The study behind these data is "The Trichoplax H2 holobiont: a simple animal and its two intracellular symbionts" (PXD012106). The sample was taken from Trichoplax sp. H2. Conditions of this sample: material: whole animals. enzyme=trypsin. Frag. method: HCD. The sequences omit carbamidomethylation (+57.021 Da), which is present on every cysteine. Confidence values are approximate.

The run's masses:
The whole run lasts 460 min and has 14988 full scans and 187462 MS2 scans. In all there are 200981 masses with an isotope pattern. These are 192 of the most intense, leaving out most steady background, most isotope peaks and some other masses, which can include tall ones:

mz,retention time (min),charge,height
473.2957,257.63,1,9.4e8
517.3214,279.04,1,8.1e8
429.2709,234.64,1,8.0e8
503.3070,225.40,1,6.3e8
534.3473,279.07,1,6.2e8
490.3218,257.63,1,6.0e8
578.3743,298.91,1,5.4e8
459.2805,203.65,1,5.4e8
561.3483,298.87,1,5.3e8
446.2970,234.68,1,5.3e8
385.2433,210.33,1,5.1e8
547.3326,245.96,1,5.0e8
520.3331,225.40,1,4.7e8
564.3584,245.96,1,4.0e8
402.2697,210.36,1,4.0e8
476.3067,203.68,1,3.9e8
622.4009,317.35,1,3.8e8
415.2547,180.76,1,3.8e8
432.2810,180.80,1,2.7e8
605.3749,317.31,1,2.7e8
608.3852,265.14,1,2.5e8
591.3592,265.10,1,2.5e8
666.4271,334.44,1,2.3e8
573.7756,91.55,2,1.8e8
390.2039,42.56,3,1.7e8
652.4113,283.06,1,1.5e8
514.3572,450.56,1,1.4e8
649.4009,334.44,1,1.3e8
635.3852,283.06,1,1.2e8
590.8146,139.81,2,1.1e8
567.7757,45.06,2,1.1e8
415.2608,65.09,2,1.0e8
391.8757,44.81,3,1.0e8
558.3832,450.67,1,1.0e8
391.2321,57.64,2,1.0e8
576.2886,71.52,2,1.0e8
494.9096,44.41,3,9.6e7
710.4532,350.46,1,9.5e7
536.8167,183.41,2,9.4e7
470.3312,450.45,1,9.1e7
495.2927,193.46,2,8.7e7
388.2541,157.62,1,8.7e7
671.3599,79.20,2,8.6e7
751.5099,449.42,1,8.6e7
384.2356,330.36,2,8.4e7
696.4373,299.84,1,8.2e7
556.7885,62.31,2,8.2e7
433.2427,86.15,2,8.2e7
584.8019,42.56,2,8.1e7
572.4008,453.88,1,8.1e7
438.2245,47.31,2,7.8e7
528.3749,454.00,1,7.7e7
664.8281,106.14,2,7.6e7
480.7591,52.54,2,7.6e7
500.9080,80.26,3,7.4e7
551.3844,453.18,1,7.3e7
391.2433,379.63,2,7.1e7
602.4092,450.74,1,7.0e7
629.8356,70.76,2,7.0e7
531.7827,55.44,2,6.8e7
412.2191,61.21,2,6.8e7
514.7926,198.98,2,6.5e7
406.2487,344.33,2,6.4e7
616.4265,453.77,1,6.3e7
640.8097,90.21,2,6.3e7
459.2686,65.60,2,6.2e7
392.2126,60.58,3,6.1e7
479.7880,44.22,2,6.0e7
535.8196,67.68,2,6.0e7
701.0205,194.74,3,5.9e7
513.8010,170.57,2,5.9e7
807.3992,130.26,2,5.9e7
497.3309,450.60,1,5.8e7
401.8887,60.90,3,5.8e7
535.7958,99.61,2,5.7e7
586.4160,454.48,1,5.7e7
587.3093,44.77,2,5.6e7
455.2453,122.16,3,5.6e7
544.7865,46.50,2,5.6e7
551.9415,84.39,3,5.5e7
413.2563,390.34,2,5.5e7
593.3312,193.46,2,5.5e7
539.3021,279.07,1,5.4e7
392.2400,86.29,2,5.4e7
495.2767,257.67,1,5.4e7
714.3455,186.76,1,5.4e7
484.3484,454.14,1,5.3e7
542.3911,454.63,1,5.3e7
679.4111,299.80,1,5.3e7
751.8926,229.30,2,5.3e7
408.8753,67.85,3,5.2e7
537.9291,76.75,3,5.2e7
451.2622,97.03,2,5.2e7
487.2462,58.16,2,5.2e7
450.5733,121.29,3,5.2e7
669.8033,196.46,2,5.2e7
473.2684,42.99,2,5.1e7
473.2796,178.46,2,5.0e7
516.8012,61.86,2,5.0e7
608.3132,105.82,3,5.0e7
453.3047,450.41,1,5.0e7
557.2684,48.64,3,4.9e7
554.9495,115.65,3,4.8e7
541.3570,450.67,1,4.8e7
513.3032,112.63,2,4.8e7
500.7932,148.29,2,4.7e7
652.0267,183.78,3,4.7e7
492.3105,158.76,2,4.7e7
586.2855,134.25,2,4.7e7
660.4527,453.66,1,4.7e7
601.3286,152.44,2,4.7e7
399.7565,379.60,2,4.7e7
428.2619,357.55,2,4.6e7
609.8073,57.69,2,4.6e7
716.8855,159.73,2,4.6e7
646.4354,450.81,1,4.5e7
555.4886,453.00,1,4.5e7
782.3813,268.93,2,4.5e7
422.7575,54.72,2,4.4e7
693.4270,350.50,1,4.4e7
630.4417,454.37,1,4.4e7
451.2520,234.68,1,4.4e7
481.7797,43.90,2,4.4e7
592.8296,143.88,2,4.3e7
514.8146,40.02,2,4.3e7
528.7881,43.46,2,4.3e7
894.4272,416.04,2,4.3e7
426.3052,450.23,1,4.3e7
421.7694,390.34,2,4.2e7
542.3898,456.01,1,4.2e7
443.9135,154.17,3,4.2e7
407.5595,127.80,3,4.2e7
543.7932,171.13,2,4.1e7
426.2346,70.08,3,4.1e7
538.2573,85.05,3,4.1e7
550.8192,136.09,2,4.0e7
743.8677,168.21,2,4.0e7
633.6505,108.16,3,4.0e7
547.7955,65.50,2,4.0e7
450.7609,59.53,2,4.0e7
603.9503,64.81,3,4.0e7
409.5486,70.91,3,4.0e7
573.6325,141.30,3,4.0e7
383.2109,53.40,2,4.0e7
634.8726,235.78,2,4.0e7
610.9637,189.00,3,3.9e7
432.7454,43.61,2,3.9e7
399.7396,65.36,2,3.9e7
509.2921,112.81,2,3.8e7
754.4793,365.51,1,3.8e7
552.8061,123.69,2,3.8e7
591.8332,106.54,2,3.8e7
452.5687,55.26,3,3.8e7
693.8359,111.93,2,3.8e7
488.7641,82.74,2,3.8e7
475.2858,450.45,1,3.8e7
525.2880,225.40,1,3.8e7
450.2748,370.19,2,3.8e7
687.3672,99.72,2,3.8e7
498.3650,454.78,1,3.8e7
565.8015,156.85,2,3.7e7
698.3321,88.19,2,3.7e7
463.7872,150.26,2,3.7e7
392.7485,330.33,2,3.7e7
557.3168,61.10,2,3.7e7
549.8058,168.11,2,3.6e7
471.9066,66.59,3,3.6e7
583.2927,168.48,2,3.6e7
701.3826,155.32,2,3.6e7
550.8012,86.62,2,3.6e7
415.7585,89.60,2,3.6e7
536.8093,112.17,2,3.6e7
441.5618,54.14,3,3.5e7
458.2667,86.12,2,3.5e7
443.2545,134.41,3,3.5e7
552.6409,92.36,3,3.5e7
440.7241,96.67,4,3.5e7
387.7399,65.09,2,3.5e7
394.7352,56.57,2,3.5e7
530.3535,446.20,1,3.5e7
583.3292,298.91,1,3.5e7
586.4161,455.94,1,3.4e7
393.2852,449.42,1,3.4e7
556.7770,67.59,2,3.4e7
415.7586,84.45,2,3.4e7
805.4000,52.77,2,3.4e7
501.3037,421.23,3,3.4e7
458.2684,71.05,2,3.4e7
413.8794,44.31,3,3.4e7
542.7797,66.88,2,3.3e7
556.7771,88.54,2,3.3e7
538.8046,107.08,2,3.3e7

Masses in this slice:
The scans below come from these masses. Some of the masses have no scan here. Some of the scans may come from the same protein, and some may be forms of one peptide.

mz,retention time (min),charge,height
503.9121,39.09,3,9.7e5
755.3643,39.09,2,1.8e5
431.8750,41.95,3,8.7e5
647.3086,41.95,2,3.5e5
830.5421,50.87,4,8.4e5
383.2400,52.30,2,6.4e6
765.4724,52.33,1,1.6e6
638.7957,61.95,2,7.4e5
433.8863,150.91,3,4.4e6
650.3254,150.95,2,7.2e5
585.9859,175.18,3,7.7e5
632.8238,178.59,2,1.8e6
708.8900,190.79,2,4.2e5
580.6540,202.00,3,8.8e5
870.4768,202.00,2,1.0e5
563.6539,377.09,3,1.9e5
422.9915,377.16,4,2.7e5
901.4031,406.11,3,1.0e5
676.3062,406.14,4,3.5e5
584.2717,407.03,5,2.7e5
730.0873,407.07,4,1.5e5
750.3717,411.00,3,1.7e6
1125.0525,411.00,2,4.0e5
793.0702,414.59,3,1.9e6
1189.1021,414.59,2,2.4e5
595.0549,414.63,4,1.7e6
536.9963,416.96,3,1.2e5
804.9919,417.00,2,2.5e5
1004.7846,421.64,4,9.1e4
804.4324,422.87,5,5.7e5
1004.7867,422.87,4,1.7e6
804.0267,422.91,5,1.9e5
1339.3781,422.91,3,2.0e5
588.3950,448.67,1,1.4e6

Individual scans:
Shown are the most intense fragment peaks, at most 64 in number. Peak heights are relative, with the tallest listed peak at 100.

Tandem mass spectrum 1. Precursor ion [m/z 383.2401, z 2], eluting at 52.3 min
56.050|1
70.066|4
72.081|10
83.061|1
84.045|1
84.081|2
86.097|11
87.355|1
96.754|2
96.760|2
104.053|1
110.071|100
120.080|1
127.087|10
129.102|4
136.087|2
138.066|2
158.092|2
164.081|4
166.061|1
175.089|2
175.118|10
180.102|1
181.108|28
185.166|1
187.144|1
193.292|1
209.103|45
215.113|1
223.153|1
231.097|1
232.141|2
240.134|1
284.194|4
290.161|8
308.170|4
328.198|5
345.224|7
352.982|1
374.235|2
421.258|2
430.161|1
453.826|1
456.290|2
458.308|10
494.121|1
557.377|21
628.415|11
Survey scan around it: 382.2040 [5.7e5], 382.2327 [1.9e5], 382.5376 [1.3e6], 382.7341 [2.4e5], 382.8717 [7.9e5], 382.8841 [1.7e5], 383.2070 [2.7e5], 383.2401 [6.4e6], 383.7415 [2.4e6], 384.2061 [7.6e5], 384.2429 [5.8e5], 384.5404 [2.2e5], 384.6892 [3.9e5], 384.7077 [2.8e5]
Suggested sequence: HAVILGR
How sure: 99%
From: methenyltetrahydrofolate cyclohydrolase (TRIADDRAFT_50697, B3S4R1, Trichoplax adhaerens)
Interpreted peaks:
72.081 imm(V)
86.097 imm(L/I)
110.071 imm(H)
158.092 y1-NH3
175.118 y1
181.108 a2
209.103 b2
215.113 y2-NH3
232.141 y2
290.161 b3-H2O
308.170 b3
328.198 y3-NH3
345.224 y3
374.235 precursor-H2O 2+
421.258 b4
458.308 y4
557.377 y5
628.415 y6

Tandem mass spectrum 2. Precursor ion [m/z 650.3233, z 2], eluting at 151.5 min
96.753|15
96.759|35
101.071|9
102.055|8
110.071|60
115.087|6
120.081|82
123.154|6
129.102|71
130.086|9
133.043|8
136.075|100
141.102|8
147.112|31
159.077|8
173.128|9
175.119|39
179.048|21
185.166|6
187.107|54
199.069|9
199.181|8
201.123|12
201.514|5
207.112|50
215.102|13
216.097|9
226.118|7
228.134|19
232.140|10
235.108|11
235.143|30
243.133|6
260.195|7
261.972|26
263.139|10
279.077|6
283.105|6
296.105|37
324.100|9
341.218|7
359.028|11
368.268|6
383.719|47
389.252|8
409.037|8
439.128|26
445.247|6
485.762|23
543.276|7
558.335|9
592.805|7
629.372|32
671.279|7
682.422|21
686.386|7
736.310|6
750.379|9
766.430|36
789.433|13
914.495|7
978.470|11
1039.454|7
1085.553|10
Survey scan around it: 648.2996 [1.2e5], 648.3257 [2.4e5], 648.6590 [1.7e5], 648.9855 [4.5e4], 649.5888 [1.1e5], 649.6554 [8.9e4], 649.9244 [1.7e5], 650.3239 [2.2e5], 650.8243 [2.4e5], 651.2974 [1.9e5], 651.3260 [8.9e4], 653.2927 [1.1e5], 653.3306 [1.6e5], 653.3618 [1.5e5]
Suggested sequence: DVDGFHALNVGR
How sure: 99%
From: methenyltetrahydrofolate cyclohydrolase (TRIADDRAFT_50697, B3S4R1, Trichoplax adhaerens)
Interpreted peaks:
110.071 imm(H)
120.081 imm(F)
175.119 y1
187.107 a2
215.102 b2
232.140 y2
383.719 y7 2+
445.247 y4
485.762 y9 2+
543.276 y10 2+
558.335 y5
592.805 y11 2+
629.372 y6
671.279 b6
766.430 y7
1085.553 y10

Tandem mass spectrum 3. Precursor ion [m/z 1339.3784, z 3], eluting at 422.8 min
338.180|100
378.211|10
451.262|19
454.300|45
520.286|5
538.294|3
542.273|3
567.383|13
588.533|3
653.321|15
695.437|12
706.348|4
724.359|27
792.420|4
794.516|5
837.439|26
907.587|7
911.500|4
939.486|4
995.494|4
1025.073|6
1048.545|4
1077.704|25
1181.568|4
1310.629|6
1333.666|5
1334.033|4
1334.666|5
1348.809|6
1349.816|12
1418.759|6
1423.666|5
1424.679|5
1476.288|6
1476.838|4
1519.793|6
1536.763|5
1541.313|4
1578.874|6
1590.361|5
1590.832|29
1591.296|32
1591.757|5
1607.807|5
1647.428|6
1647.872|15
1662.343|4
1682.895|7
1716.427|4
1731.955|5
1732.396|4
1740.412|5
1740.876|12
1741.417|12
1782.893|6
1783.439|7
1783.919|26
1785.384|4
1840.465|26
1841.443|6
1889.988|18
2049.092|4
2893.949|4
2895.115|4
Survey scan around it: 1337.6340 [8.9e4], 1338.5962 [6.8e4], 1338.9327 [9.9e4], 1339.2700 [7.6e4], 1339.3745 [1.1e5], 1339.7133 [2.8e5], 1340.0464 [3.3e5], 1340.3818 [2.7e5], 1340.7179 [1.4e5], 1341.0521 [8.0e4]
Suggested sequence: THVLSDAITQDELLAFVDNLNKDDGVDGILVQLPLPK
How sure: 99%
From: methenyltetrahydrofolate cyclohydrolase (TRIADDRAFT_50697, B3S4R1, Trichoplax adhaerens)
Interpreted peaks:
338.180 b3
451.262 b4
454.300 y4
520.286 b5-H2O
538.294 b5
567.383 y5
653.321 b6
695.437 y6
706.348 b7-H2O
724.359 b7
794.516 y7
837.439 b8
907.587 y8
1048.545 b10-H2O
1077.704 y10
1181.568 b11
1310.629 b12
1334.666 b24 2+
1348.809 y13
1519.793 b14-NH3
1536.763 b14
1578.874 y15
1590.361 y29 2+
1590.832 b15-NH3
1607.807 b15
1783.439 y33 2+

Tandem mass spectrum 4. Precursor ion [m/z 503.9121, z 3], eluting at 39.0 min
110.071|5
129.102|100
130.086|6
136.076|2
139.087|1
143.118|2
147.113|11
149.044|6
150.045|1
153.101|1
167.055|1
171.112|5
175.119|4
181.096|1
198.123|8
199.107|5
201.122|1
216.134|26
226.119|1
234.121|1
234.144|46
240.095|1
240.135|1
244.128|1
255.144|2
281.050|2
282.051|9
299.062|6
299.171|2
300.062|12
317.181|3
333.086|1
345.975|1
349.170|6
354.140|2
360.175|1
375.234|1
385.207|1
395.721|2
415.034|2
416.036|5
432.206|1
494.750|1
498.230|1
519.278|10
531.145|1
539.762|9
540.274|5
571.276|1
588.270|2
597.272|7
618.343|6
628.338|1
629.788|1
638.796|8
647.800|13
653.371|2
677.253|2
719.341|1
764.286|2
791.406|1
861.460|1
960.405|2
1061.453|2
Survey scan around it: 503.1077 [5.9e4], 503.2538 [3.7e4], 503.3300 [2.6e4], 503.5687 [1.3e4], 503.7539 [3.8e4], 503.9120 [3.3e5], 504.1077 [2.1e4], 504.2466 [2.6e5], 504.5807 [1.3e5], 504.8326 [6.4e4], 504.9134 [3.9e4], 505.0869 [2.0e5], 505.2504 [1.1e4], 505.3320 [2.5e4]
Suggested sequence: SKTN(deam)GCDKVGIDSK
How sure: 99%
From: methenyltetrahydrofolate cyclohydrolase (TRIADDRAFT_50697, B3S4R1, Trichoplax adhaerens)
Interpreted peaks:
129.102 y1-H2O
130.086 y1-NH3
143.118 int(GI-CO)
147.113 y1
171.112 int(GI)
198.123 b2-H2O
199.107 b2-NH3
216.134 b2
234.144 y2
244.128 int(DK)
299.171 b3-H2O
317.181 b3
333.086 int(N(deam)GC)
349.170 y3
385.207 int(VGID)
432.206 b4
498.230 precursor-NH3 3+
519.278 y5
539.762 y10 2+
588.270 y11-H2O 2+
597.272 y11 2+
618.343 y6
629.788 b12-H2O 2+
638.796 b12 2+
647.800 y12 2+
764.286 b7
861.460 y8

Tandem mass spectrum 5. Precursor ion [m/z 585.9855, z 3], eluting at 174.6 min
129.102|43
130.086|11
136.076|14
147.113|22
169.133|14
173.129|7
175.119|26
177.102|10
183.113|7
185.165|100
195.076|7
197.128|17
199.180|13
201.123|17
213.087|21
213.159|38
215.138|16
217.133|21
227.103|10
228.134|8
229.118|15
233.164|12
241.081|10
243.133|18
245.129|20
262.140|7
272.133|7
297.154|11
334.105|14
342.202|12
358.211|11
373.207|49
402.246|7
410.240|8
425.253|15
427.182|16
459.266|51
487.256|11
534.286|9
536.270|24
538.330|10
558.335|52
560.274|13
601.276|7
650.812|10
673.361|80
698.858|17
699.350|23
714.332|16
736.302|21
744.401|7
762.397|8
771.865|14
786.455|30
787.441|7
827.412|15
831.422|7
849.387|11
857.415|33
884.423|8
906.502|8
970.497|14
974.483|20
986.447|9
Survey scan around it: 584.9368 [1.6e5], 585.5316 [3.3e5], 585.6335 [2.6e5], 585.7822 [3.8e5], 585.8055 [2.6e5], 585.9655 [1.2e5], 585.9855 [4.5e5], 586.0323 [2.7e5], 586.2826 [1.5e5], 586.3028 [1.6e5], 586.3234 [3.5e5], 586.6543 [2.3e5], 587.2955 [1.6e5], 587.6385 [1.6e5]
Suggested sequence: ADM(ox)VKPGAAIIDVGINR
How sure: 99%
From: methenyltetrahydrofolate cyclohydrolase (TRIADDRAFT_50697, B3S4R1, Trichoplax adhaerens)
Interpreted peaks:
175.119 y1
272.133 y2-NH3
297.154 int(PGAA)
334.105 b3
342.202 int(IID)
402.246 y3
410.240 int(PGAAI)
459.266 y4
558.335 y5
673.361 y6
786.455 y7
857.415 b9
906.502 b10-CH4SO
970.497 b10
Probably co-isolated: VPFLEPDPEK, 2+, precursor 585.81. Ions: y1 147.113, b2 197.128, y3 373.207, y6 714.332, y7 827.412, y8 974.483

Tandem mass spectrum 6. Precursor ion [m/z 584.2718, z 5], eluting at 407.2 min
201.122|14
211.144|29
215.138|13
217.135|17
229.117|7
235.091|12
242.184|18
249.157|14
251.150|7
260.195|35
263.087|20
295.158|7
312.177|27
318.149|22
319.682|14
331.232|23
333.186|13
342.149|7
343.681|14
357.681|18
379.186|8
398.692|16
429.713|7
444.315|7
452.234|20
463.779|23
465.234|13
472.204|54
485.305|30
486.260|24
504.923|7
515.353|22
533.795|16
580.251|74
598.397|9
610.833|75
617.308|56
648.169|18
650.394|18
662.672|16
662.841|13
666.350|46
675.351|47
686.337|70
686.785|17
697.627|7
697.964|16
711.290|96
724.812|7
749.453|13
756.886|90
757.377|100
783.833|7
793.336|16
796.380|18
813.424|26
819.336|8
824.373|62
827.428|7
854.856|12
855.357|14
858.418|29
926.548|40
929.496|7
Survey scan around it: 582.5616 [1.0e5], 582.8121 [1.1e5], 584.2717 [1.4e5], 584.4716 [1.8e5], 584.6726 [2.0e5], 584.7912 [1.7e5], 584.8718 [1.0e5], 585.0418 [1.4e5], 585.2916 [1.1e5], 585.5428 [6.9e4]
Suggested sequence: SKNVGMPIMMMLHSDGSGDATATICHR
How sure: 90%
From: methenyltetrahydrofolate cyclohydrolase (TRIADDRAFT_50697, B3S4R1, Trichoplax adhaerens)
Interpreted peaks:
312.177 y2
357.681 b7 2+
379.186 y6 2+
429.713 y7 2+
465.234 y8 2+
472.204 y3
486.260 b5
617.308 b6
686.337 y5
697.627 y19 3+
697.964 y19 3+ M+1
757.377 y6
783.833 y15-H2O 2+
827.428 b8
858.418 y7
Probably co-isolated: YRMEMLYEGPHDDALALAIK, 4+, precursor 584.79. Ions: y2 260.195, y3 331.232, y4 444.315, y5 515.353, b4 580.251, b5 711.290, b6 824.373

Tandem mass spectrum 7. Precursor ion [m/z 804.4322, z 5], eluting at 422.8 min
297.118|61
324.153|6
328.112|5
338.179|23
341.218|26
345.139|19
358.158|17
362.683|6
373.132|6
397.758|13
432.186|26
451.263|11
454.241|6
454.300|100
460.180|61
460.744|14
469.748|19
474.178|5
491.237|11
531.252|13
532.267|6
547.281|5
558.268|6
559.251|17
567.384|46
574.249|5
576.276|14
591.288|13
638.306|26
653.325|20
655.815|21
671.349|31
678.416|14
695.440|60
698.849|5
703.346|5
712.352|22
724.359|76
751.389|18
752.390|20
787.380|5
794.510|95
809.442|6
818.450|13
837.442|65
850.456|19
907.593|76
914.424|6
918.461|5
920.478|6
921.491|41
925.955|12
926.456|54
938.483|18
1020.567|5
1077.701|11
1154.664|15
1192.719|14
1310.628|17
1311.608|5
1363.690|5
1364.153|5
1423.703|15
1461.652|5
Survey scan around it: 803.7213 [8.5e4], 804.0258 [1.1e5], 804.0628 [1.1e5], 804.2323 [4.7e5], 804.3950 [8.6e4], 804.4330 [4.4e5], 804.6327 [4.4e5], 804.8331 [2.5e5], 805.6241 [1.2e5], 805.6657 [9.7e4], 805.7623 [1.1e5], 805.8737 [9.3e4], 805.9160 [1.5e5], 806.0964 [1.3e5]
Suggested sequence: THVLSDAITQDELLAFVDNLNKDDGVDGILVQLPLPK via the M+2 peak
How sure: 85%
Other contenders: something else, probability 15%
From: methenyltetrahydrofolate cyclohydrolase (TRIADDRAFT_50697, B3S4R1, Trichoplax adhaerens)
Interpreted peaks:
338.179 b3
341.218 int(LVQ)
345.139 int(TQD)
358.158 int(DEL)
362.683 b7 2+
373.132 int(QDE)
397.758 y7 2+
451.263 b4
454.300 y4
460.744 b9-H2O 2+
469.748 b9 2+
474.178 int(TQDE)
567.384 y5
591.288 b11 2+
653.325 b6
655.815 b12 2+
678.416 y6-NH3
695.440 y6
703.346 b13-H2O 2+
712.352 b13 2+
724.359 b7
794.510 y7
809.442 a8
837.442 b8
907.593 y8
918.461 b17-H2O 2+
920.478 b9-H2O
938.483 b9
1077.701 y10
1192.719 y11
1310.628 b12
1423.703 b13

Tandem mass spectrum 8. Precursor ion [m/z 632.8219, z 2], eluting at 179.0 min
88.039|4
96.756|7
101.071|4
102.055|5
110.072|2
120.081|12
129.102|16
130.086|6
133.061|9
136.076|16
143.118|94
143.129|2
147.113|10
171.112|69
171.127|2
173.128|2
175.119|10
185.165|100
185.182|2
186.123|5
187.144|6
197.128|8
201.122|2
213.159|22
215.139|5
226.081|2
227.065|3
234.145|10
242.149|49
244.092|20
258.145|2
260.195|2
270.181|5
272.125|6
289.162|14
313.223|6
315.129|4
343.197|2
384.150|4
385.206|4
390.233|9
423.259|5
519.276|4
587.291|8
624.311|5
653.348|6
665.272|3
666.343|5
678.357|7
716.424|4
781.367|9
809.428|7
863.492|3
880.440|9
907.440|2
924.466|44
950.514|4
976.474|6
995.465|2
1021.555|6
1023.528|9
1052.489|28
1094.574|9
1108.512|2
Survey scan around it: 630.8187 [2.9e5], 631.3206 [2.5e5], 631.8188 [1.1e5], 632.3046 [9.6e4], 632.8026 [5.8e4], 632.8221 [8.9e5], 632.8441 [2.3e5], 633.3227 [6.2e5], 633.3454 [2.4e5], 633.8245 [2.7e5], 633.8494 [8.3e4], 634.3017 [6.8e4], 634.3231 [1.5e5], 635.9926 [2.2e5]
Suggested sequence: LVGDVDFEGVSK
How sure: 99%
From: methenyltetrahydrofolate cyclohydrolase (TRIADDRAFT_50697, B3S4R1, Trichoplax adhaerens)
Interpreted peaks:
88.039 imm(D)
102.055 imm(E)
120.081 imm(F)
129.102 y1-H2O
130.086 y1-NH3
147.113 y1
185.165 a2
213.159 b2
234.145 y2
270.181 b3
272.125 int(VGD)
385.206 b4
390.233 y4
519.276 y5
624.311 precursor-NH3 2+
666.343 y6
781.367 y7
880.440 y8
995.465 y9
1052.489 y10

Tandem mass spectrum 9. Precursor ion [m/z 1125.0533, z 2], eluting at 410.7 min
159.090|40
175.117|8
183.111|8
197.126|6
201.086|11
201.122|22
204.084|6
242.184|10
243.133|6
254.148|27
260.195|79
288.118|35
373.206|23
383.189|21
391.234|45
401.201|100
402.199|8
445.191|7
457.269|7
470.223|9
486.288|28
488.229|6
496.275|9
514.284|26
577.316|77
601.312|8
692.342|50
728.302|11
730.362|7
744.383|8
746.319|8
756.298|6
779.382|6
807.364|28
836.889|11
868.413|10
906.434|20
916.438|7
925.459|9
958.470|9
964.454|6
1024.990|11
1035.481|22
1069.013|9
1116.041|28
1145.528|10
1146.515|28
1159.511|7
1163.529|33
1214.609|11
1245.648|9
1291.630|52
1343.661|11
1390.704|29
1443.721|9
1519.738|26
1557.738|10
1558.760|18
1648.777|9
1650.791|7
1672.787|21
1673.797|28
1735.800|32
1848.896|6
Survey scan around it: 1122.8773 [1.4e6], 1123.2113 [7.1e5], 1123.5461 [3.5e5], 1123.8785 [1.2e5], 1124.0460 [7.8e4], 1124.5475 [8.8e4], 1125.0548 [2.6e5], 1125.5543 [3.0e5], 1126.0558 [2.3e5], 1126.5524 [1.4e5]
Suggested sequence: LSAEISEEVKQEVDDWMLK
How sure: 99%
From: methenyltetrahydrofolate cyclohydrolase (TRIADDRAFT_50697, B3S4R1, Trichoplax adhaerens)
Interpreted peaks:
159.090 imm(W)
183.111 b2-H2O
201.086 int(AE)
201.122 b2
242.184 y2-H2O
243.133 int(EI)
254.148 b3-H2O
260.195 y2
288.118 int(SAE)
373.206 a4
383.189 b4-H2O
391.234 y3
401.201 b4
445.191 int(SEEV)
486.288 a5
496.275 b5-H2O
514.284 b5
577.316 y4
601.312 b6
692.342 y5
730.362 b7
779.382 b14 2+
807.364 y6
836.889 b15 2+
868.413 y14 2+
906.434 y7
916.438 y15-NH3 2+
958.470 b9
1024.990 y17 2+
1035.481 y8
1116.041 precursor-H2O 2+
1145.528 y9-H2O
1146.515 y9-NH3
1163.529 y9
1214.609 b11
1291.630 y10
1343.661 b12
1390.704 y11
1519.738 y12
1557.738 b14
1648.777 y13
1672.787 b15
1673.797 b15 M+1
1735.800 y14
1848.896 y15

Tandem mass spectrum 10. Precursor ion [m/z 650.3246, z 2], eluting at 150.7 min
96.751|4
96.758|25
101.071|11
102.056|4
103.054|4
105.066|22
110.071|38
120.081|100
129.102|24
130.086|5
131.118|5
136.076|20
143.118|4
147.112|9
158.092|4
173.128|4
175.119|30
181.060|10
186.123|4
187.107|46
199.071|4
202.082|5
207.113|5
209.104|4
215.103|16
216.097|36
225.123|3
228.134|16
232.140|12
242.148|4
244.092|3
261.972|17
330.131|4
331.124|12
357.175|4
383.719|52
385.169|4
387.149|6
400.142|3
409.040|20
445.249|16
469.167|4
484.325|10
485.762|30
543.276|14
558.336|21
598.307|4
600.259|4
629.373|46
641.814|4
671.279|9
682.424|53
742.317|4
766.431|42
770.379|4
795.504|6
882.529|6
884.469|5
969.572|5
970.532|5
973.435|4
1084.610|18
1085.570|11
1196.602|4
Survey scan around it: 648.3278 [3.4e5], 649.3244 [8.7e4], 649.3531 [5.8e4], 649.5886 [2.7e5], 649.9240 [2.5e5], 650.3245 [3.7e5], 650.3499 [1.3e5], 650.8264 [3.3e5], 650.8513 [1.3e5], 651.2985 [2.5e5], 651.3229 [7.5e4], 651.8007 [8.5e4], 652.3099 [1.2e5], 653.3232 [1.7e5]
The same precursor as scan 2. Shared peaks include scan 2's y2, y4, y5, y6, y7, y7 2+, y9 2+ and y10 2+.
Suggested sequence: DVDGFHALNVGR
How sure: 99%
From: methenyltetrahydrofolate cyclohydrolase (TRIADDRAFT_50697, B3S4R1, Trichoplax adhaerens)
Interpreted peaks:
110.071 imm(H)
120.081 imm(F)
158.092 y1-NH3
175.119 y1
187.107 a2
209.104 int(HA)
215.103 b2
228.134 int(LN)
232.140 y2
330.131 b3
383.719 y7 2+
387.149 b4
445.249 y4
485.762 y9 2+
543.276 y10 2+
558.336 y5
629.373 y6
641.814 precursor-NH3 2+
671.279 b6
742.317 b7
766.431 y7
970.532 y9
Probably co-isolated: SQDSSLPTPVIR, 2+, precursor 650.35. Ions: b2 216.097, b3 331.124, y4 484.325, y6 682.424, y7 795.504, y9 969.572

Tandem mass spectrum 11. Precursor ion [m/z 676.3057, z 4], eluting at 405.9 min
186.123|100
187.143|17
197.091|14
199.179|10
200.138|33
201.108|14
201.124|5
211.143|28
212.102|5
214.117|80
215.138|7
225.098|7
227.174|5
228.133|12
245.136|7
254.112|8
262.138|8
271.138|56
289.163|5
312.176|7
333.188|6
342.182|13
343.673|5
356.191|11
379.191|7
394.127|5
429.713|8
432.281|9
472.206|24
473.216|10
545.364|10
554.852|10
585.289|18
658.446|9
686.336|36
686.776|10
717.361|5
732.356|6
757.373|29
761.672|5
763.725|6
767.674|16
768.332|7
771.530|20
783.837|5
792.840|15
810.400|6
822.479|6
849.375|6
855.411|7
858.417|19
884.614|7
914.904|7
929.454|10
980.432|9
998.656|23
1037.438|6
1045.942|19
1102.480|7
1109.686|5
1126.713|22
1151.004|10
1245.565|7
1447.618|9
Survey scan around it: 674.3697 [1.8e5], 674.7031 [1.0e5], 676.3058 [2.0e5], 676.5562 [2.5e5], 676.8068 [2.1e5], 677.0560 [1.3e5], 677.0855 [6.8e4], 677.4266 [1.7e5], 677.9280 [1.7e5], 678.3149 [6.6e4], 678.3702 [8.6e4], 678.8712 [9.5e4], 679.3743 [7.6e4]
Compared with scan 6, this peptide measures about 215.13 Da lighter. Shared peaks include scan 6's y2, y3, y5, y6, y6 2+, y7 and y7 2+. Shifted by that mass: scan 6's b5 to 271.138 (b3 here).
Suggested sequence: NVGMPIMMMLHSDGSGDATATICHR
How sure: 99%
From: methenyltetrahydrofolate cyclohydrolase (TRIADDRAFT_50697, B3S4R1, Trichoplax adhaerens)
Interpreted peaks:
186.123 a2
187.143 int(TI-CO)
197.091 b2-NH3
211.143 int(PI)
214.117 b2
215.138 int(TI)
225.098 int(HS)
254.112 b3-NH3
271.138 b3
312.176 y2
342.182 int(MPI)
343.673 y5 2+
379.191 y6 2+
394.127 int(MMM)
429.713 y7 2+
472.206 y3
585.289 y4
686.336 y5
757.373 y6
767.674 y21 3+
783.837 y15-H2O 2+
792.840 y15 2+
849.375 y16 2+
858.417 y7
914.904 y17 2+
929.454 y8
980.432 y18 2+
1037.438 y19-NH3 2+
1045.942 y19 2+
1102.480 y20 2+
1151.004 y21 2+
1245.565 y12
1447.618 y14

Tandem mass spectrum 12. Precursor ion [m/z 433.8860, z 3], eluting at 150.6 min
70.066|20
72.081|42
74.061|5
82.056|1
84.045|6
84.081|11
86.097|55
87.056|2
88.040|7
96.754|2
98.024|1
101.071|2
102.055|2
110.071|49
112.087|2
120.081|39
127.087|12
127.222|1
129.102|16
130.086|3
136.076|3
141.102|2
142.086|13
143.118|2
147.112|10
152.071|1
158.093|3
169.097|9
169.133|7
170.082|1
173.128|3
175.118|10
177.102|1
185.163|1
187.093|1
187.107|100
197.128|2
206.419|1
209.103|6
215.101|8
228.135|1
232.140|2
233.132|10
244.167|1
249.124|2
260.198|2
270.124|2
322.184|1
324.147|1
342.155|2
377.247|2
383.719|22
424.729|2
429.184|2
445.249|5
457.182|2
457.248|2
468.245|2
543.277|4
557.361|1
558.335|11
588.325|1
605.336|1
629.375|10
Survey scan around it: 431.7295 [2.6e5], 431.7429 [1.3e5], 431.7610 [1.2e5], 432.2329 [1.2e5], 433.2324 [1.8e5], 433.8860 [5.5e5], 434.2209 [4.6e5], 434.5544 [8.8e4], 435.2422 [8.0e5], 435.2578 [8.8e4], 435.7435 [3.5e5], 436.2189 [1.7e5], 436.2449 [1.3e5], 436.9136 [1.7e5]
The same neutral mass as scan 10, at another charge and at about the same time. Shared peaks include that scan's b2, y1, y2, y4, y5, y6, y7 2+ and y10 2+.
Suggested sequence: DVDGFHALNVGR
How sure: 99%
From: methenyltetrahydrofolate cyclohydrolase (TRIADDRAFT_50697, B3S4R1, Trichoplax adhaerens)
Interpreted peaks:
72.081 imm(V)
86.097 imm(L/I)
87.056 imm(N)
88.040 a1
110.071 imm(H)
112.087 imm(R-NH3)
120.081 imm(F)
158.093 y1-NH3
175.118 y1
187.107 a2
209.103 int(HA)
215.101 b2
228.135 int(LN)
232.140 y2
322.184 int(HAL)
342.155 int(GFH)
383.719 y7 2+
445.249 y4
457.182 int(DGFH)
457.248 y8 2+
543.277 y10 2+
558.335 y5
629.375 y6

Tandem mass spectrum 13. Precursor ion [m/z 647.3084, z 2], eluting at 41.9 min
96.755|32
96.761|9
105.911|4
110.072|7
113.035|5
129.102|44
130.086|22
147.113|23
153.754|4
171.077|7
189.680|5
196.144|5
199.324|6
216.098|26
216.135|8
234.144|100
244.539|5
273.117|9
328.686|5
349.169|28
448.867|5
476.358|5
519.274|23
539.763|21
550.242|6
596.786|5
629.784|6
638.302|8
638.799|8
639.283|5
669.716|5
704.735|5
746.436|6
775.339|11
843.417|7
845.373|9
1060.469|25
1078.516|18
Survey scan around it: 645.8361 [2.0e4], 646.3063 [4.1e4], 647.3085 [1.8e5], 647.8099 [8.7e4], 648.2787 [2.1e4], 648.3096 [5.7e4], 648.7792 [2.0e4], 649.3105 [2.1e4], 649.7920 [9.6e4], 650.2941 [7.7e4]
Compared with scan 4, this peptide measures about 216.11 Da lighter. Recurring here: scan 4's y1, y2, y3, y5 and y10 2+. Shifted by that mass: that scan's b4 to 216.098 (b2 here).
Suggested sequence: TNGCDKVGIDSK
How sure: 99%
From: methenyltetrahydrofolate cyclohydrolase (TRIADDRAFT_50697, B3S4R1, Trichoplax adhaerens)
Interpreted peaks:
129.102 y1-H2O
130.086 y1-NH3
147.113 y1
216.098 b2
216.135 y2-H2O
234.144 y2
273.117 b3
349.169 y3
519.274 y5
539.763 y10 2+
596.786 y11 2+
638.302 precursor-H2O 2+
638.799 precursor-NH3 2+
746.436 y7
775.339 b7
1060.469 b10
1078.516 y10

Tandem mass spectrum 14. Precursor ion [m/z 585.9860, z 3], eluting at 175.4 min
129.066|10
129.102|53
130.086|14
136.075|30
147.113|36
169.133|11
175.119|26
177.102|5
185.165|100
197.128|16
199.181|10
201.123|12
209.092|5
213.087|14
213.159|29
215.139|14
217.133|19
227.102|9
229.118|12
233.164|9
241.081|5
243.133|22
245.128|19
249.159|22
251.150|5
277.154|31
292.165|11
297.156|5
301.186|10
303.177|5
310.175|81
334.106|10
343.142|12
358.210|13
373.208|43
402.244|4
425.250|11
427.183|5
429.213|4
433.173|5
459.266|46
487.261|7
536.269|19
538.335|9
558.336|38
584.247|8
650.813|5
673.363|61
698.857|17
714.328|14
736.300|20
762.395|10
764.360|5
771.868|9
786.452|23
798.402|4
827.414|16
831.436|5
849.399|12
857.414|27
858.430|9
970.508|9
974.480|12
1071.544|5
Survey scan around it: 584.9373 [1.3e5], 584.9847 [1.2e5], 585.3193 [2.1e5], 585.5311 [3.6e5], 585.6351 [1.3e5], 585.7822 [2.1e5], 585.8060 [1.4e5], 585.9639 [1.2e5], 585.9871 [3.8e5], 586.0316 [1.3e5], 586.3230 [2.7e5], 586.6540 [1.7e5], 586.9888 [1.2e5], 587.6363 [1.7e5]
The same precursor as scan 5. The peaks in common include that scan's b9, b10, y1, y3, y4, y5, y6 and y7.
Suggested sequence: ADM(ox)VKPGAAIIDVGINR
How sure: 99%
From: methenyltetrahydrofolate cyclohydrolase (TRIADDRAFT_50697, B3S4R1, Trichoplax adhaerens)
Interpreted peaks:
175.119 y1
297.156 int(PGAA)
334.106 b3
402.244 y3
429.213 b9 2+
433.173 b4
459.266 y4
558.336 y5
673.363 y6
786.452 y7
857.414 b9
970.508 b10

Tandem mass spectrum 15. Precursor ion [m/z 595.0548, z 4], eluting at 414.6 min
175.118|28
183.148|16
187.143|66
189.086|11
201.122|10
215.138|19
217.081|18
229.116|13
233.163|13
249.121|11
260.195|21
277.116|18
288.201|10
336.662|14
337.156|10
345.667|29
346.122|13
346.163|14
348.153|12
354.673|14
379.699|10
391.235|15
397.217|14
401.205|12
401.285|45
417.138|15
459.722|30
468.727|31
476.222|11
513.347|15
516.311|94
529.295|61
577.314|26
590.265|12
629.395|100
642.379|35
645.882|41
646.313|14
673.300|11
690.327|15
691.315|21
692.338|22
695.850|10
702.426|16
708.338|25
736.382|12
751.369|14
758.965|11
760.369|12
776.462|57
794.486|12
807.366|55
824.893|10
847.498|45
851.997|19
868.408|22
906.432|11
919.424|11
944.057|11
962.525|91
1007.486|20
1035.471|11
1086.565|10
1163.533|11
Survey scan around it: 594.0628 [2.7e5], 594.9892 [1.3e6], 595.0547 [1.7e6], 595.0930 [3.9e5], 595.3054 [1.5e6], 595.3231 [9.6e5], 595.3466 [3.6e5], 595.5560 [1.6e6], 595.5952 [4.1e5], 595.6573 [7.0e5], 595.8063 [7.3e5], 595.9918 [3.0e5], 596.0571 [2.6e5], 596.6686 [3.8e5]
Compared with scan 9, the neutral mass is about 128.10 Da heavier. The peaks in common include scan 9's y3, y4, y5, y6, y7, y8, y9 and y14 2+. Moved by the same mass: scan 9's b4 to 529.295 (b5 here), b5 to 642.379 (b6 here), b9 to 1086.565 (b10 here).
Suggested sequence: KLSAEISEEVKQEVDDWMLK
How sure: 99%
From: methenyltetrahydrofolate cyclohydrolase (TRIADDRAFT_50697, B3S4R1, Trichoplax adhaerens)
Interpreted peaks:
260.195 y2
346.122 int(SEE)
391.235 y3
417.138 int(DDW)
529.295 b5
577.314 y4
642.379 b6
646.313 y10 2+
692.338 y5
695.850 y11 2+
736.382 b13 2+
751.369 y12-H2O 2+
760.369 y12 2+
807.366 y6
824.893 y13 2+
868.408 y14 2+
906.432 y7
1035.471 y8
1086.565 b10
1163.533 y9
Probably co-isolated: QQHVNTLDAFLDLIR, 3+, precursor 594.99. Ions: y1 175.118, y2 288.201, y3 401.285, y4 516.311, y5 629.395, b6 708.338, y6 776.462, y7 847.498, y8 962.525, b9 1007.486

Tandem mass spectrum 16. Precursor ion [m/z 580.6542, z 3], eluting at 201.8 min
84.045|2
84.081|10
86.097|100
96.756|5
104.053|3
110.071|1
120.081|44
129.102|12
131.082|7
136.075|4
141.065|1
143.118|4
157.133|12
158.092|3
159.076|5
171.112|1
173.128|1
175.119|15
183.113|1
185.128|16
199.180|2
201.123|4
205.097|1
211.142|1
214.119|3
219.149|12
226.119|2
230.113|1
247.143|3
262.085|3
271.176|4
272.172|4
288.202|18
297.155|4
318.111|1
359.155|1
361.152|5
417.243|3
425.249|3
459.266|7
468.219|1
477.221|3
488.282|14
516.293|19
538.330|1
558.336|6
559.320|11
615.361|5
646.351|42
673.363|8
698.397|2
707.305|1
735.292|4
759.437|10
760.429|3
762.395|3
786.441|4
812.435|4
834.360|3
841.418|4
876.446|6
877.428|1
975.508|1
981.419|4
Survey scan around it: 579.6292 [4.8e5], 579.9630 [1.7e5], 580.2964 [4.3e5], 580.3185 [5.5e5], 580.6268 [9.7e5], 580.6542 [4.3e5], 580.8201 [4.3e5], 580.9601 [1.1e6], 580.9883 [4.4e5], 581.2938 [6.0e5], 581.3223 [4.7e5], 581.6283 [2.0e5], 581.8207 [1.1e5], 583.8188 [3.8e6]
Relative to scan 5, this peptide measures about 15.99 Da lighter. Recurring here: that scan's y1, y4, y5, y6 and y7. Moved by the same mass: that scan's b3 to 318.111, b9 to 841.418.
Suggested sequence: ADMVKPGAAIIDVGINR
How sure: 90%
From: methenyltetrahydrofolate cyclohydrolase (TRIADDRAFT_50697, B3S4R1, Trichoplax adhaerens)
Interpreted peaks:
84.081 imm(K-NH3)
86.097 imm(L/I)
104.053 imm(M)
158.092 y1-NH3
159.076 a2
175.119 y1
226.119 int(PGA)
297.155 int(PGAA)
318.111 b3
459.266 y4
558.336 y5
673.363 y6
786.441 y7
841.418 b9

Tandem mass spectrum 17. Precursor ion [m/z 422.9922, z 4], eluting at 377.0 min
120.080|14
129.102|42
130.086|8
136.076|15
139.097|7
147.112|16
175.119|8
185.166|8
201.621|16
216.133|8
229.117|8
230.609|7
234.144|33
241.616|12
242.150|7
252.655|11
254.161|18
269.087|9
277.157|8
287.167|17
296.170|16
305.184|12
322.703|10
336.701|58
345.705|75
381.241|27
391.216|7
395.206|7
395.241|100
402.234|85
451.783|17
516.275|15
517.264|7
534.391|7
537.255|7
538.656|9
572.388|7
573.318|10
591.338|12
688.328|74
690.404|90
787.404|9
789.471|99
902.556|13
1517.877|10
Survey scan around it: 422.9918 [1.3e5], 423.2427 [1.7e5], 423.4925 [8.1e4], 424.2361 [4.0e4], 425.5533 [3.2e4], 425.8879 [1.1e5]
Suggested sequence: RPHLSVVLVGDNPASK
How sure: 99%
From: methenyltetrahydrofolate cyclohydrolase (TRIADDRAFT_50697, B3S4R1, Trichoplax adhaerens)
Interpreted peaks:
129.102 y1-H2O
130.086 y1-NH3
147.112 y1
201.621 y4 2+
216.133 y2-H2O
234.144 y2
252.655 b4 2+
254.161 b2
287.167 y3-H2O
296.170 b5 2+
305.184 y3
336.701 b6-H2O 2+
345.705 b6 2+
391.216 b3
395.241 b7 2+
402.234 y4
451.783 b8 2+
516.275 y5
573.318 b5-H2O
591.338 b5
688.328 y7
690.404 b6
787.404 y8
789.471 b7
902.556 b8

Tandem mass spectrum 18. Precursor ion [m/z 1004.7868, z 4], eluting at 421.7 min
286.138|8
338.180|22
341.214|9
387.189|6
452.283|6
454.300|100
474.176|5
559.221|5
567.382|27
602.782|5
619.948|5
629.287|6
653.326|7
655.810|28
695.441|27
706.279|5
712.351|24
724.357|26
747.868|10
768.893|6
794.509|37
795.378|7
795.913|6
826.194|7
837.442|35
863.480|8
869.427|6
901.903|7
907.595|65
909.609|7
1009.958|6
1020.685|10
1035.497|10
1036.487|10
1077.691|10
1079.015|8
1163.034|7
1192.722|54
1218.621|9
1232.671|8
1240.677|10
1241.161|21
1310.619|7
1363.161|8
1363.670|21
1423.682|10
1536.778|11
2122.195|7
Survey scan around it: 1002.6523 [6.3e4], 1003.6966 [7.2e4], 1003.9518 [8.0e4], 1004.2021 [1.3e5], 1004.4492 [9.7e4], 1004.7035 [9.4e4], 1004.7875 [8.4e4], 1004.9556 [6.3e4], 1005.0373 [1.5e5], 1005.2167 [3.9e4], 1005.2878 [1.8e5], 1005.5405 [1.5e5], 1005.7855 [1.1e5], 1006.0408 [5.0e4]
Same neutral mass as scan 3, in a different charge state. Recurring here: that scan's b12, b14, y4, y5, y6, y7, y8 and y10.
Suggested sequence: THVLSDAITQDELLAFVDNLNKDDGVDGILVQLPLPK
How sure: 90%
From: methenyltetrahydrofolate cyclohydrolase (TRIADDRAFT_50697, B3S4R1, Trichoplax adhaerens)
Interpreted peaks:
286.138 int(DGI)
338.180 b3
341.214 int(LVQ)
452.283 int(QLPL)
454.300 y4
567.382 y5
653.326 b6
655.810 b12 2+
695.441 y6
712.351 b13 2+
724.357 b7
768.893 b14 2+
794.509 y7
837.442 b8
869.427 b16-NH3 2+
907.595 y8
1020.685 y9
1077.691 y10
1192.722 y11
1240.677 y23 2+
1310.619 b12
1363.161 b25 2+
1363.670 b25 2+ M+1
1536.778 b14

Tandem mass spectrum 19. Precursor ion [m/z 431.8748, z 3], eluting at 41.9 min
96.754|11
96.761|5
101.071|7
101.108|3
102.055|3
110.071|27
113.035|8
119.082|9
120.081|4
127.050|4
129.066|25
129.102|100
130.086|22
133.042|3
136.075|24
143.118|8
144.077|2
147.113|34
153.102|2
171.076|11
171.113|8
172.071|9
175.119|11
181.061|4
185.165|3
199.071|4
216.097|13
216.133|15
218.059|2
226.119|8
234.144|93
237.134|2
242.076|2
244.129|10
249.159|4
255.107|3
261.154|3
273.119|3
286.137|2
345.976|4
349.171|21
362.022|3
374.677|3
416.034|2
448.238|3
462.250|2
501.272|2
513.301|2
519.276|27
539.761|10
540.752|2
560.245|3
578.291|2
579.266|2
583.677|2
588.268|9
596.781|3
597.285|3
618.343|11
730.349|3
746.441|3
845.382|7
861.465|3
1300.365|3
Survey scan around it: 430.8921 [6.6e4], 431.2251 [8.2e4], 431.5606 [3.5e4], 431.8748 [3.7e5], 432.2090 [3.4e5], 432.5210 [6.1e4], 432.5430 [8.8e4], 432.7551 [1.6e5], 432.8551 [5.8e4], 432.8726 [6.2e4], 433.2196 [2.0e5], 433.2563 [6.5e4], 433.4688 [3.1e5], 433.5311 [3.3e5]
Same neutral mass as scan 13, in a different charge state and at about the same time. Shared peaks include that scan's b3, y1, y2, y3, y5, y7, y10 2+ and y11 2+.
Suggested sequence: TNGCDKVGIDSK
How sure: 99%
From: methenyltetrahydrofolate cyclohydrolase (TRIADDRAFT_50697, B3S4R1, Trichoplax adhaerens)
Interpreted peaks:
101.108 imm(K)
129.102 y1-H2O
130.086 y1-NH3
133.042 imm(C(cam))
143.118 int(GI-CO)
144.077 int(NG-CO)
147.113 y1
171.113 int(GI)
172.071 int(NG)
199.071 b2-NH3
216.097 b2
216.133 y2-H2O
218.059 int(GC)
234.144 y2
244.129 int(DK)
255.107 b3-H2O
273.119 b3
286.137 int(GID)
349.171 y3
462.250 y4
519.276 y5
539.761 y10 2+
588.268 y11-NH3 2+
596.781 y11 2+
597.285 y11 2+ M+1
618.343 y6
746.441 y7
861.465 y8

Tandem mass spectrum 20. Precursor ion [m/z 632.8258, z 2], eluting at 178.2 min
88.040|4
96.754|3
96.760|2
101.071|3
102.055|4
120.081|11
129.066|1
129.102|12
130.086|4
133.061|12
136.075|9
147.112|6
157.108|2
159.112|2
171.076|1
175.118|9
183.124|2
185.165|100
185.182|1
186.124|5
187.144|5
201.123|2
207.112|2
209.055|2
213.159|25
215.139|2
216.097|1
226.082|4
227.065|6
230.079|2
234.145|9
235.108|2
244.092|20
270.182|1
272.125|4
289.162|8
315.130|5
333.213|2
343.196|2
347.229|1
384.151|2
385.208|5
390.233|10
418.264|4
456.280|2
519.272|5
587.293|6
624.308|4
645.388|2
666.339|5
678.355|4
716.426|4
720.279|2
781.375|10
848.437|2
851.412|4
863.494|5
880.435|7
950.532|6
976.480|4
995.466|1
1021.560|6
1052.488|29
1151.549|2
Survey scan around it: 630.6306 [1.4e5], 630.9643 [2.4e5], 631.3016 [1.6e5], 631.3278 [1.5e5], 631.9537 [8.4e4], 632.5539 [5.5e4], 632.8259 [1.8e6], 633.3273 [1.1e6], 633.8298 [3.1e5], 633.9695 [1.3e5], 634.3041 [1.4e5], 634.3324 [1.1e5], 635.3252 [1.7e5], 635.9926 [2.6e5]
The same precursor as scan 8. The peaks in common include scan 8's y2, y4, y5, y6, y7, y8, y9 and y10.
Suggested sequence: LVGDVDFEGVSK
How sure: 99%
From: methenyltetrahydrofolate cyclohydrolase (TRIADDRAFT_50697, B3S4R1, Trichoplax adhaerens)
Interpreted peaks:
88.040 imm(D)
102.055 imm(E)
120.081 imm(F)
129.102 y1-H2O
130.086 y1-NH3
147.112 y1
185.165 a2
213.159 b2
234.145 y2
270.182 b3
272.125 int(VGD)
333.213 y3
385.208 b4
390.233 y4
519.272 y5
624.308 precursor-NH3 2+
666.339 y6
781.375 y7
880.435 y8
995.466 y9
1052.488 y10
1151.549 y11

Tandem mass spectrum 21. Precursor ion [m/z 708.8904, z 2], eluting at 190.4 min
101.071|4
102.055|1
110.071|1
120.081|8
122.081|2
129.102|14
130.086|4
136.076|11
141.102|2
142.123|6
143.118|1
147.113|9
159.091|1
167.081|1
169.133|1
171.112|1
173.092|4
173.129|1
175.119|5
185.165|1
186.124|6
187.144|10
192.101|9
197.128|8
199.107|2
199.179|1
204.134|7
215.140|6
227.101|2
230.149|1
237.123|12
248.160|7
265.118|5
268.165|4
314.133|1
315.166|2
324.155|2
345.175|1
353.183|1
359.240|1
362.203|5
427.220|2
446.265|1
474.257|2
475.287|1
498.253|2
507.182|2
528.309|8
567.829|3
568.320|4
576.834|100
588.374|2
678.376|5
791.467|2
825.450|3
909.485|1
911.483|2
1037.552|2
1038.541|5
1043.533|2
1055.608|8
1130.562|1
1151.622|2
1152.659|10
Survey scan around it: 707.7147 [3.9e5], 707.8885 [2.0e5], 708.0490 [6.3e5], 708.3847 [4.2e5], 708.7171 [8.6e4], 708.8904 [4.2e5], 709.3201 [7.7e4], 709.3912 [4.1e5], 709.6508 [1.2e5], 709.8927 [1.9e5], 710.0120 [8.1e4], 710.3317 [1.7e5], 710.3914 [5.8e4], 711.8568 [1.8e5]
Suggested sequence: YTPPEQLLINTK
How sure: 99%
From: methenyltetrahydrofolate cyclohydrolase (TRIADDRAFT_50697, B3S4R1, Trichoplax adhaerens)
Interpreted peaks:
101.071 imm(Q)
102.055 imm(E)
129.102 y1-H2O
130.086 y1-NH3
136.076 imm(Y)
147.113 y1
171.112 int(TP-CO)
199.107 int(TP)
227.101 int(PE)
230.149 y2-H2O
237.123 a2
248.160 y2
265.118 b2
324.155 int(PPE)
345.175 y3-NH3
362.203 y3
475.287 y4
528.309 y9 2+
567.829 y10-H2O 2+
568.320 y10-NH3 2+
576.834 y10 2+
588.374 y5
1038.541 b9-NH3
1055.608 y9
1152.659 y10
Probably co-isolated: ITASTPSELAIQENAHVLAR, 3+, precursor 707.71. Ions: y1 175.119, b2 215.140, y3 359.240, b5 474.257, y8 909.485, y9 1037.552

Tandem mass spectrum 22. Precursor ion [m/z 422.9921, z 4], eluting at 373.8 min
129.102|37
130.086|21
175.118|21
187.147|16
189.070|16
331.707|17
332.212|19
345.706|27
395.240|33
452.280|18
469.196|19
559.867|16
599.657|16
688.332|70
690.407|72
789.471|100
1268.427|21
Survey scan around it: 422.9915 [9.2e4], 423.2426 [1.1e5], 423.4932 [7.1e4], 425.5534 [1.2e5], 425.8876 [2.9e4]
Same precursor as scan 17, but 3 min earlier. Recurring here: scan 17's b6, b6 2+, b7, b7 2+ and y7.
Suggested sequence: RPHLSVVLVGDNPASK
How sure: 60%
Other contenders: something else, probability 40%
From: methenyltetrahydrofolate cyclohydrolase (TRIADDRAFT_50697, B3S4R1, Trichoplax adhaerens), if the peptide is right
Interpreted peaks:
129.102 y1-H2O
130.086 y1-NH3
345.706 b6 2+
395.240 b7 2+
688.332 y7
690.407 b6
789.471 b7

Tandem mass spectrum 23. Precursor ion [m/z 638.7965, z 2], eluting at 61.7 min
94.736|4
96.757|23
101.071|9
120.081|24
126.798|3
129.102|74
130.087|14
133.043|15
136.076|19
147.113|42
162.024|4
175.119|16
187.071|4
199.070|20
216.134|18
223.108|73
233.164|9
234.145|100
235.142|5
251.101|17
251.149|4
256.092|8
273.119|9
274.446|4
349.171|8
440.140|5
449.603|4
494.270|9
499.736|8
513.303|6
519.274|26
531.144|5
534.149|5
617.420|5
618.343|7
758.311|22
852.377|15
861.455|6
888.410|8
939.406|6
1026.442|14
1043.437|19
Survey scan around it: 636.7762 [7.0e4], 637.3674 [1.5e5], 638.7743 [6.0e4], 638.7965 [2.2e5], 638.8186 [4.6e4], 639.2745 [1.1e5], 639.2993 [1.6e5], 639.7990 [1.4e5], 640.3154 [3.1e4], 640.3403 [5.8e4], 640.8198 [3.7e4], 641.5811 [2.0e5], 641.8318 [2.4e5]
Relative to scan 13, this peptide measures about 17.02 Da lighter. The peaks in common include that scan's y1, y2, y3 and y5. Moved by the same mass: scan 13's b2 to 199.070, b3 to 256.092, b7 to 758.311, b10 to 1043.437.
Suggested sequence: TN(-nh3)GCDKVGIDSK
How sure: 75%
Other contenders: something else, probability 25%
From: methenyltetrahydrofolate cyclohydrolase (TRIADDRAFT_50697, B3S4R1, Trichoplax adhaerens), if the peptide is right
Interpreted peaks:
129.102 y1-H2O
130.087 y1-NH3
133.043 imm(C(cam))
147.113 y1
199.070 b2
216.134 y2-H2O
234.145 y2
256.092 b3
349.171 y3
519.274 y5
531.144 b5
618.343 y6
758.311 b7
861.455 y8
1043.437 b10

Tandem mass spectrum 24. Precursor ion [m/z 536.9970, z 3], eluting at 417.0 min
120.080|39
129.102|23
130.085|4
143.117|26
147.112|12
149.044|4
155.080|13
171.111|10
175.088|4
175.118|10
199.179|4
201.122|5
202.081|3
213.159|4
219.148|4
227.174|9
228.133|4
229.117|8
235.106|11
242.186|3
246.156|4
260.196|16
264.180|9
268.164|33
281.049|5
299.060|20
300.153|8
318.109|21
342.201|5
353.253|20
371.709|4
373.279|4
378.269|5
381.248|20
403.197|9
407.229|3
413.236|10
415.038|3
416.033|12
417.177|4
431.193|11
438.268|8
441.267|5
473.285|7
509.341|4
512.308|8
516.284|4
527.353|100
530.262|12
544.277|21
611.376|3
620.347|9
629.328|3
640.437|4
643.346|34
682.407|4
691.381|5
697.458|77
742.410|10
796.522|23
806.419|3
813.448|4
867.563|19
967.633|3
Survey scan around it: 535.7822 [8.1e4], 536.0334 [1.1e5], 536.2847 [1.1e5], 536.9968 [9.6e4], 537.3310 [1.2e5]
Suggested sequence: MADILVVAVGIPGLIK
How sure: 99%
From: methenyltetrahydrofolate cyclohydrolase (TRIADDRAFT_50697, B3S4R1, Trichoplax adhaerens)
Interpreted peaks:
129.102 y1-H2O
130.085 y1-NH3
143.117 int(VA-CO)
147.112 y1
155.080 int(PG)
171.111 int(VA)
175.088 a2
199.179 int(IL-CO)
201.122 int(DI-CO)
213.159 int(LV)
227.174 int(IL)
228.133 int(AVG)
229.117 int(DI)
242.186 y2-H2O
260.196 y2
264.180 y5 2+
268.164 int(GIP)
300.153 int(ADI)
318.109 b3
342.201 int(DIL)
373.279 y3
381.248 int(IPGL)
403.197 a4
413.236 int(ADIL)
431.193 b4
441.267 int(DILV)
516.284 a5
527.353 y5
544.277 b5
640.437 y6
643.346 b6
697.458 y7
742.410 b7
796.522 y8
813.448 b8
867.563 y9

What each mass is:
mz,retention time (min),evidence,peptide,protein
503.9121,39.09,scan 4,SKTN(deam)GCDKVGIDSK,methenyltetrahydrofolate cyclohydrolase (B3S4R1)
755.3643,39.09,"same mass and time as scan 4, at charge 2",SKTN(deam)GCDKVGIDSK,methenyltetrahydrofolate cyclohydrolase (B3S4R1)
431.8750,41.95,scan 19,TNGCDKVGIDSK,methenyltetrahydrofolate cyclohydrolase (B3S4R1)
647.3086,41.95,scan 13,TNGCDKVGIDSK,methenyltetrahydrofolate cyclohydrolase (B3S4R1)
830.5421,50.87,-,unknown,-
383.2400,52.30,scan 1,HAVILGR,methenyltetrahydrofolate cyclohydrolase (B3S4R1)
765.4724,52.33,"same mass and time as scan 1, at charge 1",HAVILGR,methenyltetrahydrofolate cyclohydrolase (B3S4R1)
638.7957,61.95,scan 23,TN(-nh3)GCDKVGIDSK (uncertain),"methenyltetrahydrofolate cyclohydrolase (B3S4R1), if the peptide is right"
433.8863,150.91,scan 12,DVDGFHALNVGR,methenyltetrahydrofolate cyclohydrolase (B3S4R1)
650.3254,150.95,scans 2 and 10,DVDGFHALNVGR,methenyltetrahydrofolate cyclohydrolase (B3S4R1)
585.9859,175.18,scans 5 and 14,ADM(ox)VKPGAAIIDVGINR,methenyltetrahydrofolate cyclohydrolase (B3S4R1)
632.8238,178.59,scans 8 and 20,LVGDVDFEGVSK,methenyltetrahydrofolate cyclohydrolase (B3S4R1)
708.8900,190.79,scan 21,YTPPEQLLINTK,methenyltetrahydrofolate cyclohydrolase (B3S4R1)
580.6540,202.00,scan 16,ADMVKPGAAIIDVGINR,methenyltetrahydrofolate cyclohydrolase (B3S4R1)
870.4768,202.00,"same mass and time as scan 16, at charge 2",ADMVKPGAAIIDVGINR,methenyltetrahydrofolate cyclohydrolase (B3S4R1)
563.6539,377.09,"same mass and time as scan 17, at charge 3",RPHLSVVLVGDNPASK,methenyltetrahydrofolate cyclohydrolase (B3S4R1)
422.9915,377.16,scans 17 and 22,RPHLSVVLVGDNPASK,methenyltetrahydrofolate cyclohydrolase (B3S4R1)
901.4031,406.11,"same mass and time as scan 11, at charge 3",NVGMPIMMMLHSDGSGDATATICHR,methenyltetrahydrofolate cyclohydrolase (B3S4R1)
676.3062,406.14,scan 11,NVGMPIMMMLHSDGSGDATATICHR,methenyltetrahydrofolate cyclohydrolase (B3S4R1)
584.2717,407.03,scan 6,SKNVGMPIMMMLHSDGSGDATATICHR,methenyltetrahydrofolate cyclohydrolase (B3S4R1)
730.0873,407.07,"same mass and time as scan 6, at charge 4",SKNVGMPIMMMLHSDGSGDATATICHR,methenyltetrahydrofolate cyclohydrolase (B3S4R1)
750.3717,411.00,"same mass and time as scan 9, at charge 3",LSAEISEEVKQEVDDWMLK,methenyltetrahydrofolate cyclohydrolase (B3S4R1)
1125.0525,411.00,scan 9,LSAEISEEVKQEVDDWMLK,methenyltetrahydrofolate cyclohydrolase (B3S4R1)
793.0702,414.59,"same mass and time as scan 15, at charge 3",KLSAEISEEVKQEVDDWMLK,methenyltetrahydrofolate cyclohydrolase (B3S4R1)
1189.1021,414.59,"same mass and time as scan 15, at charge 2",KLSAEISEEVKQEVDDWMLK,methenyltetrahydrofolate cyclohydrolase (B3S4R1)
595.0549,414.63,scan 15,KLSAEISEEVKQEVDDWMLK,methenyltetrahydrofolate cyclohydrolase (B3S4R1)
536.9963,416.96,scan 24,MADILVVAVGIPGLIK,methenyltetrahydrofolate cyclohydrolase (B3S4R1)
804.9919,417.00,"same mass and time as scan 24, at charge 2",MADILVVAVGIPGLIK,methenyltetrahydrofolate cyclohydrolase (B3S4R1)
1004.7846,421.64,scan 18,THVLSDAITQDELLAFVDNLNKDDGVDGILVQLPLPK,methenyltetrahydrofolate cyclohydrolase (B3S4R1)
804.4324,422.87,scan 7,THVLSDAITQDELLAFVDNLNKDDGVDGILVQLPLPK via the M+2 peak,methenyltetrahydrofolate cyclohydrolase (B3S4R1)
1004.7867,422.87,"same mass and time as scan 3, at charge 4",THVLSDAITQDELLAFVDNLNKDDGVDGILVQLPLPK,methenyltetrahydrofolate cyclohydrolase (B3S4R1)
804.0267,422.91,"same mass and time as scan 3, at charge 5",THVLSDAITQDELLAFVDNLNKDDGVDGILVQLPLPK,methenyltetrahydrofolate cyclohydrolase (B3S4R1)
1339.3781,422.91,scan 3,THVLSDAITQDELLAFVDNLNKDDGVDGILVQLPLPK,methenyltetrahydrofolate cyclohydrolase (B3S4R1)
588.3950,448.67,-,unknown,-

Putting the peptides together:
- Scans 1, 2, 3, 4, 5, 6, 7, 8, 9, 10, 11, 12, 13, 14, 15, 16, 17, 18, 19, 20, 21 and 24: 14 peptides of methenyltetrahydrofolate cyclohydrolase (TRIADDRAFT_50697, B3S4R1, Trichoplax adhaerens). These scans cover residues 22-41, 45-60, 65-115, 131-142, 173-251 and 261-272 of its 306 residues. Scans 22 and 23 may belong here too.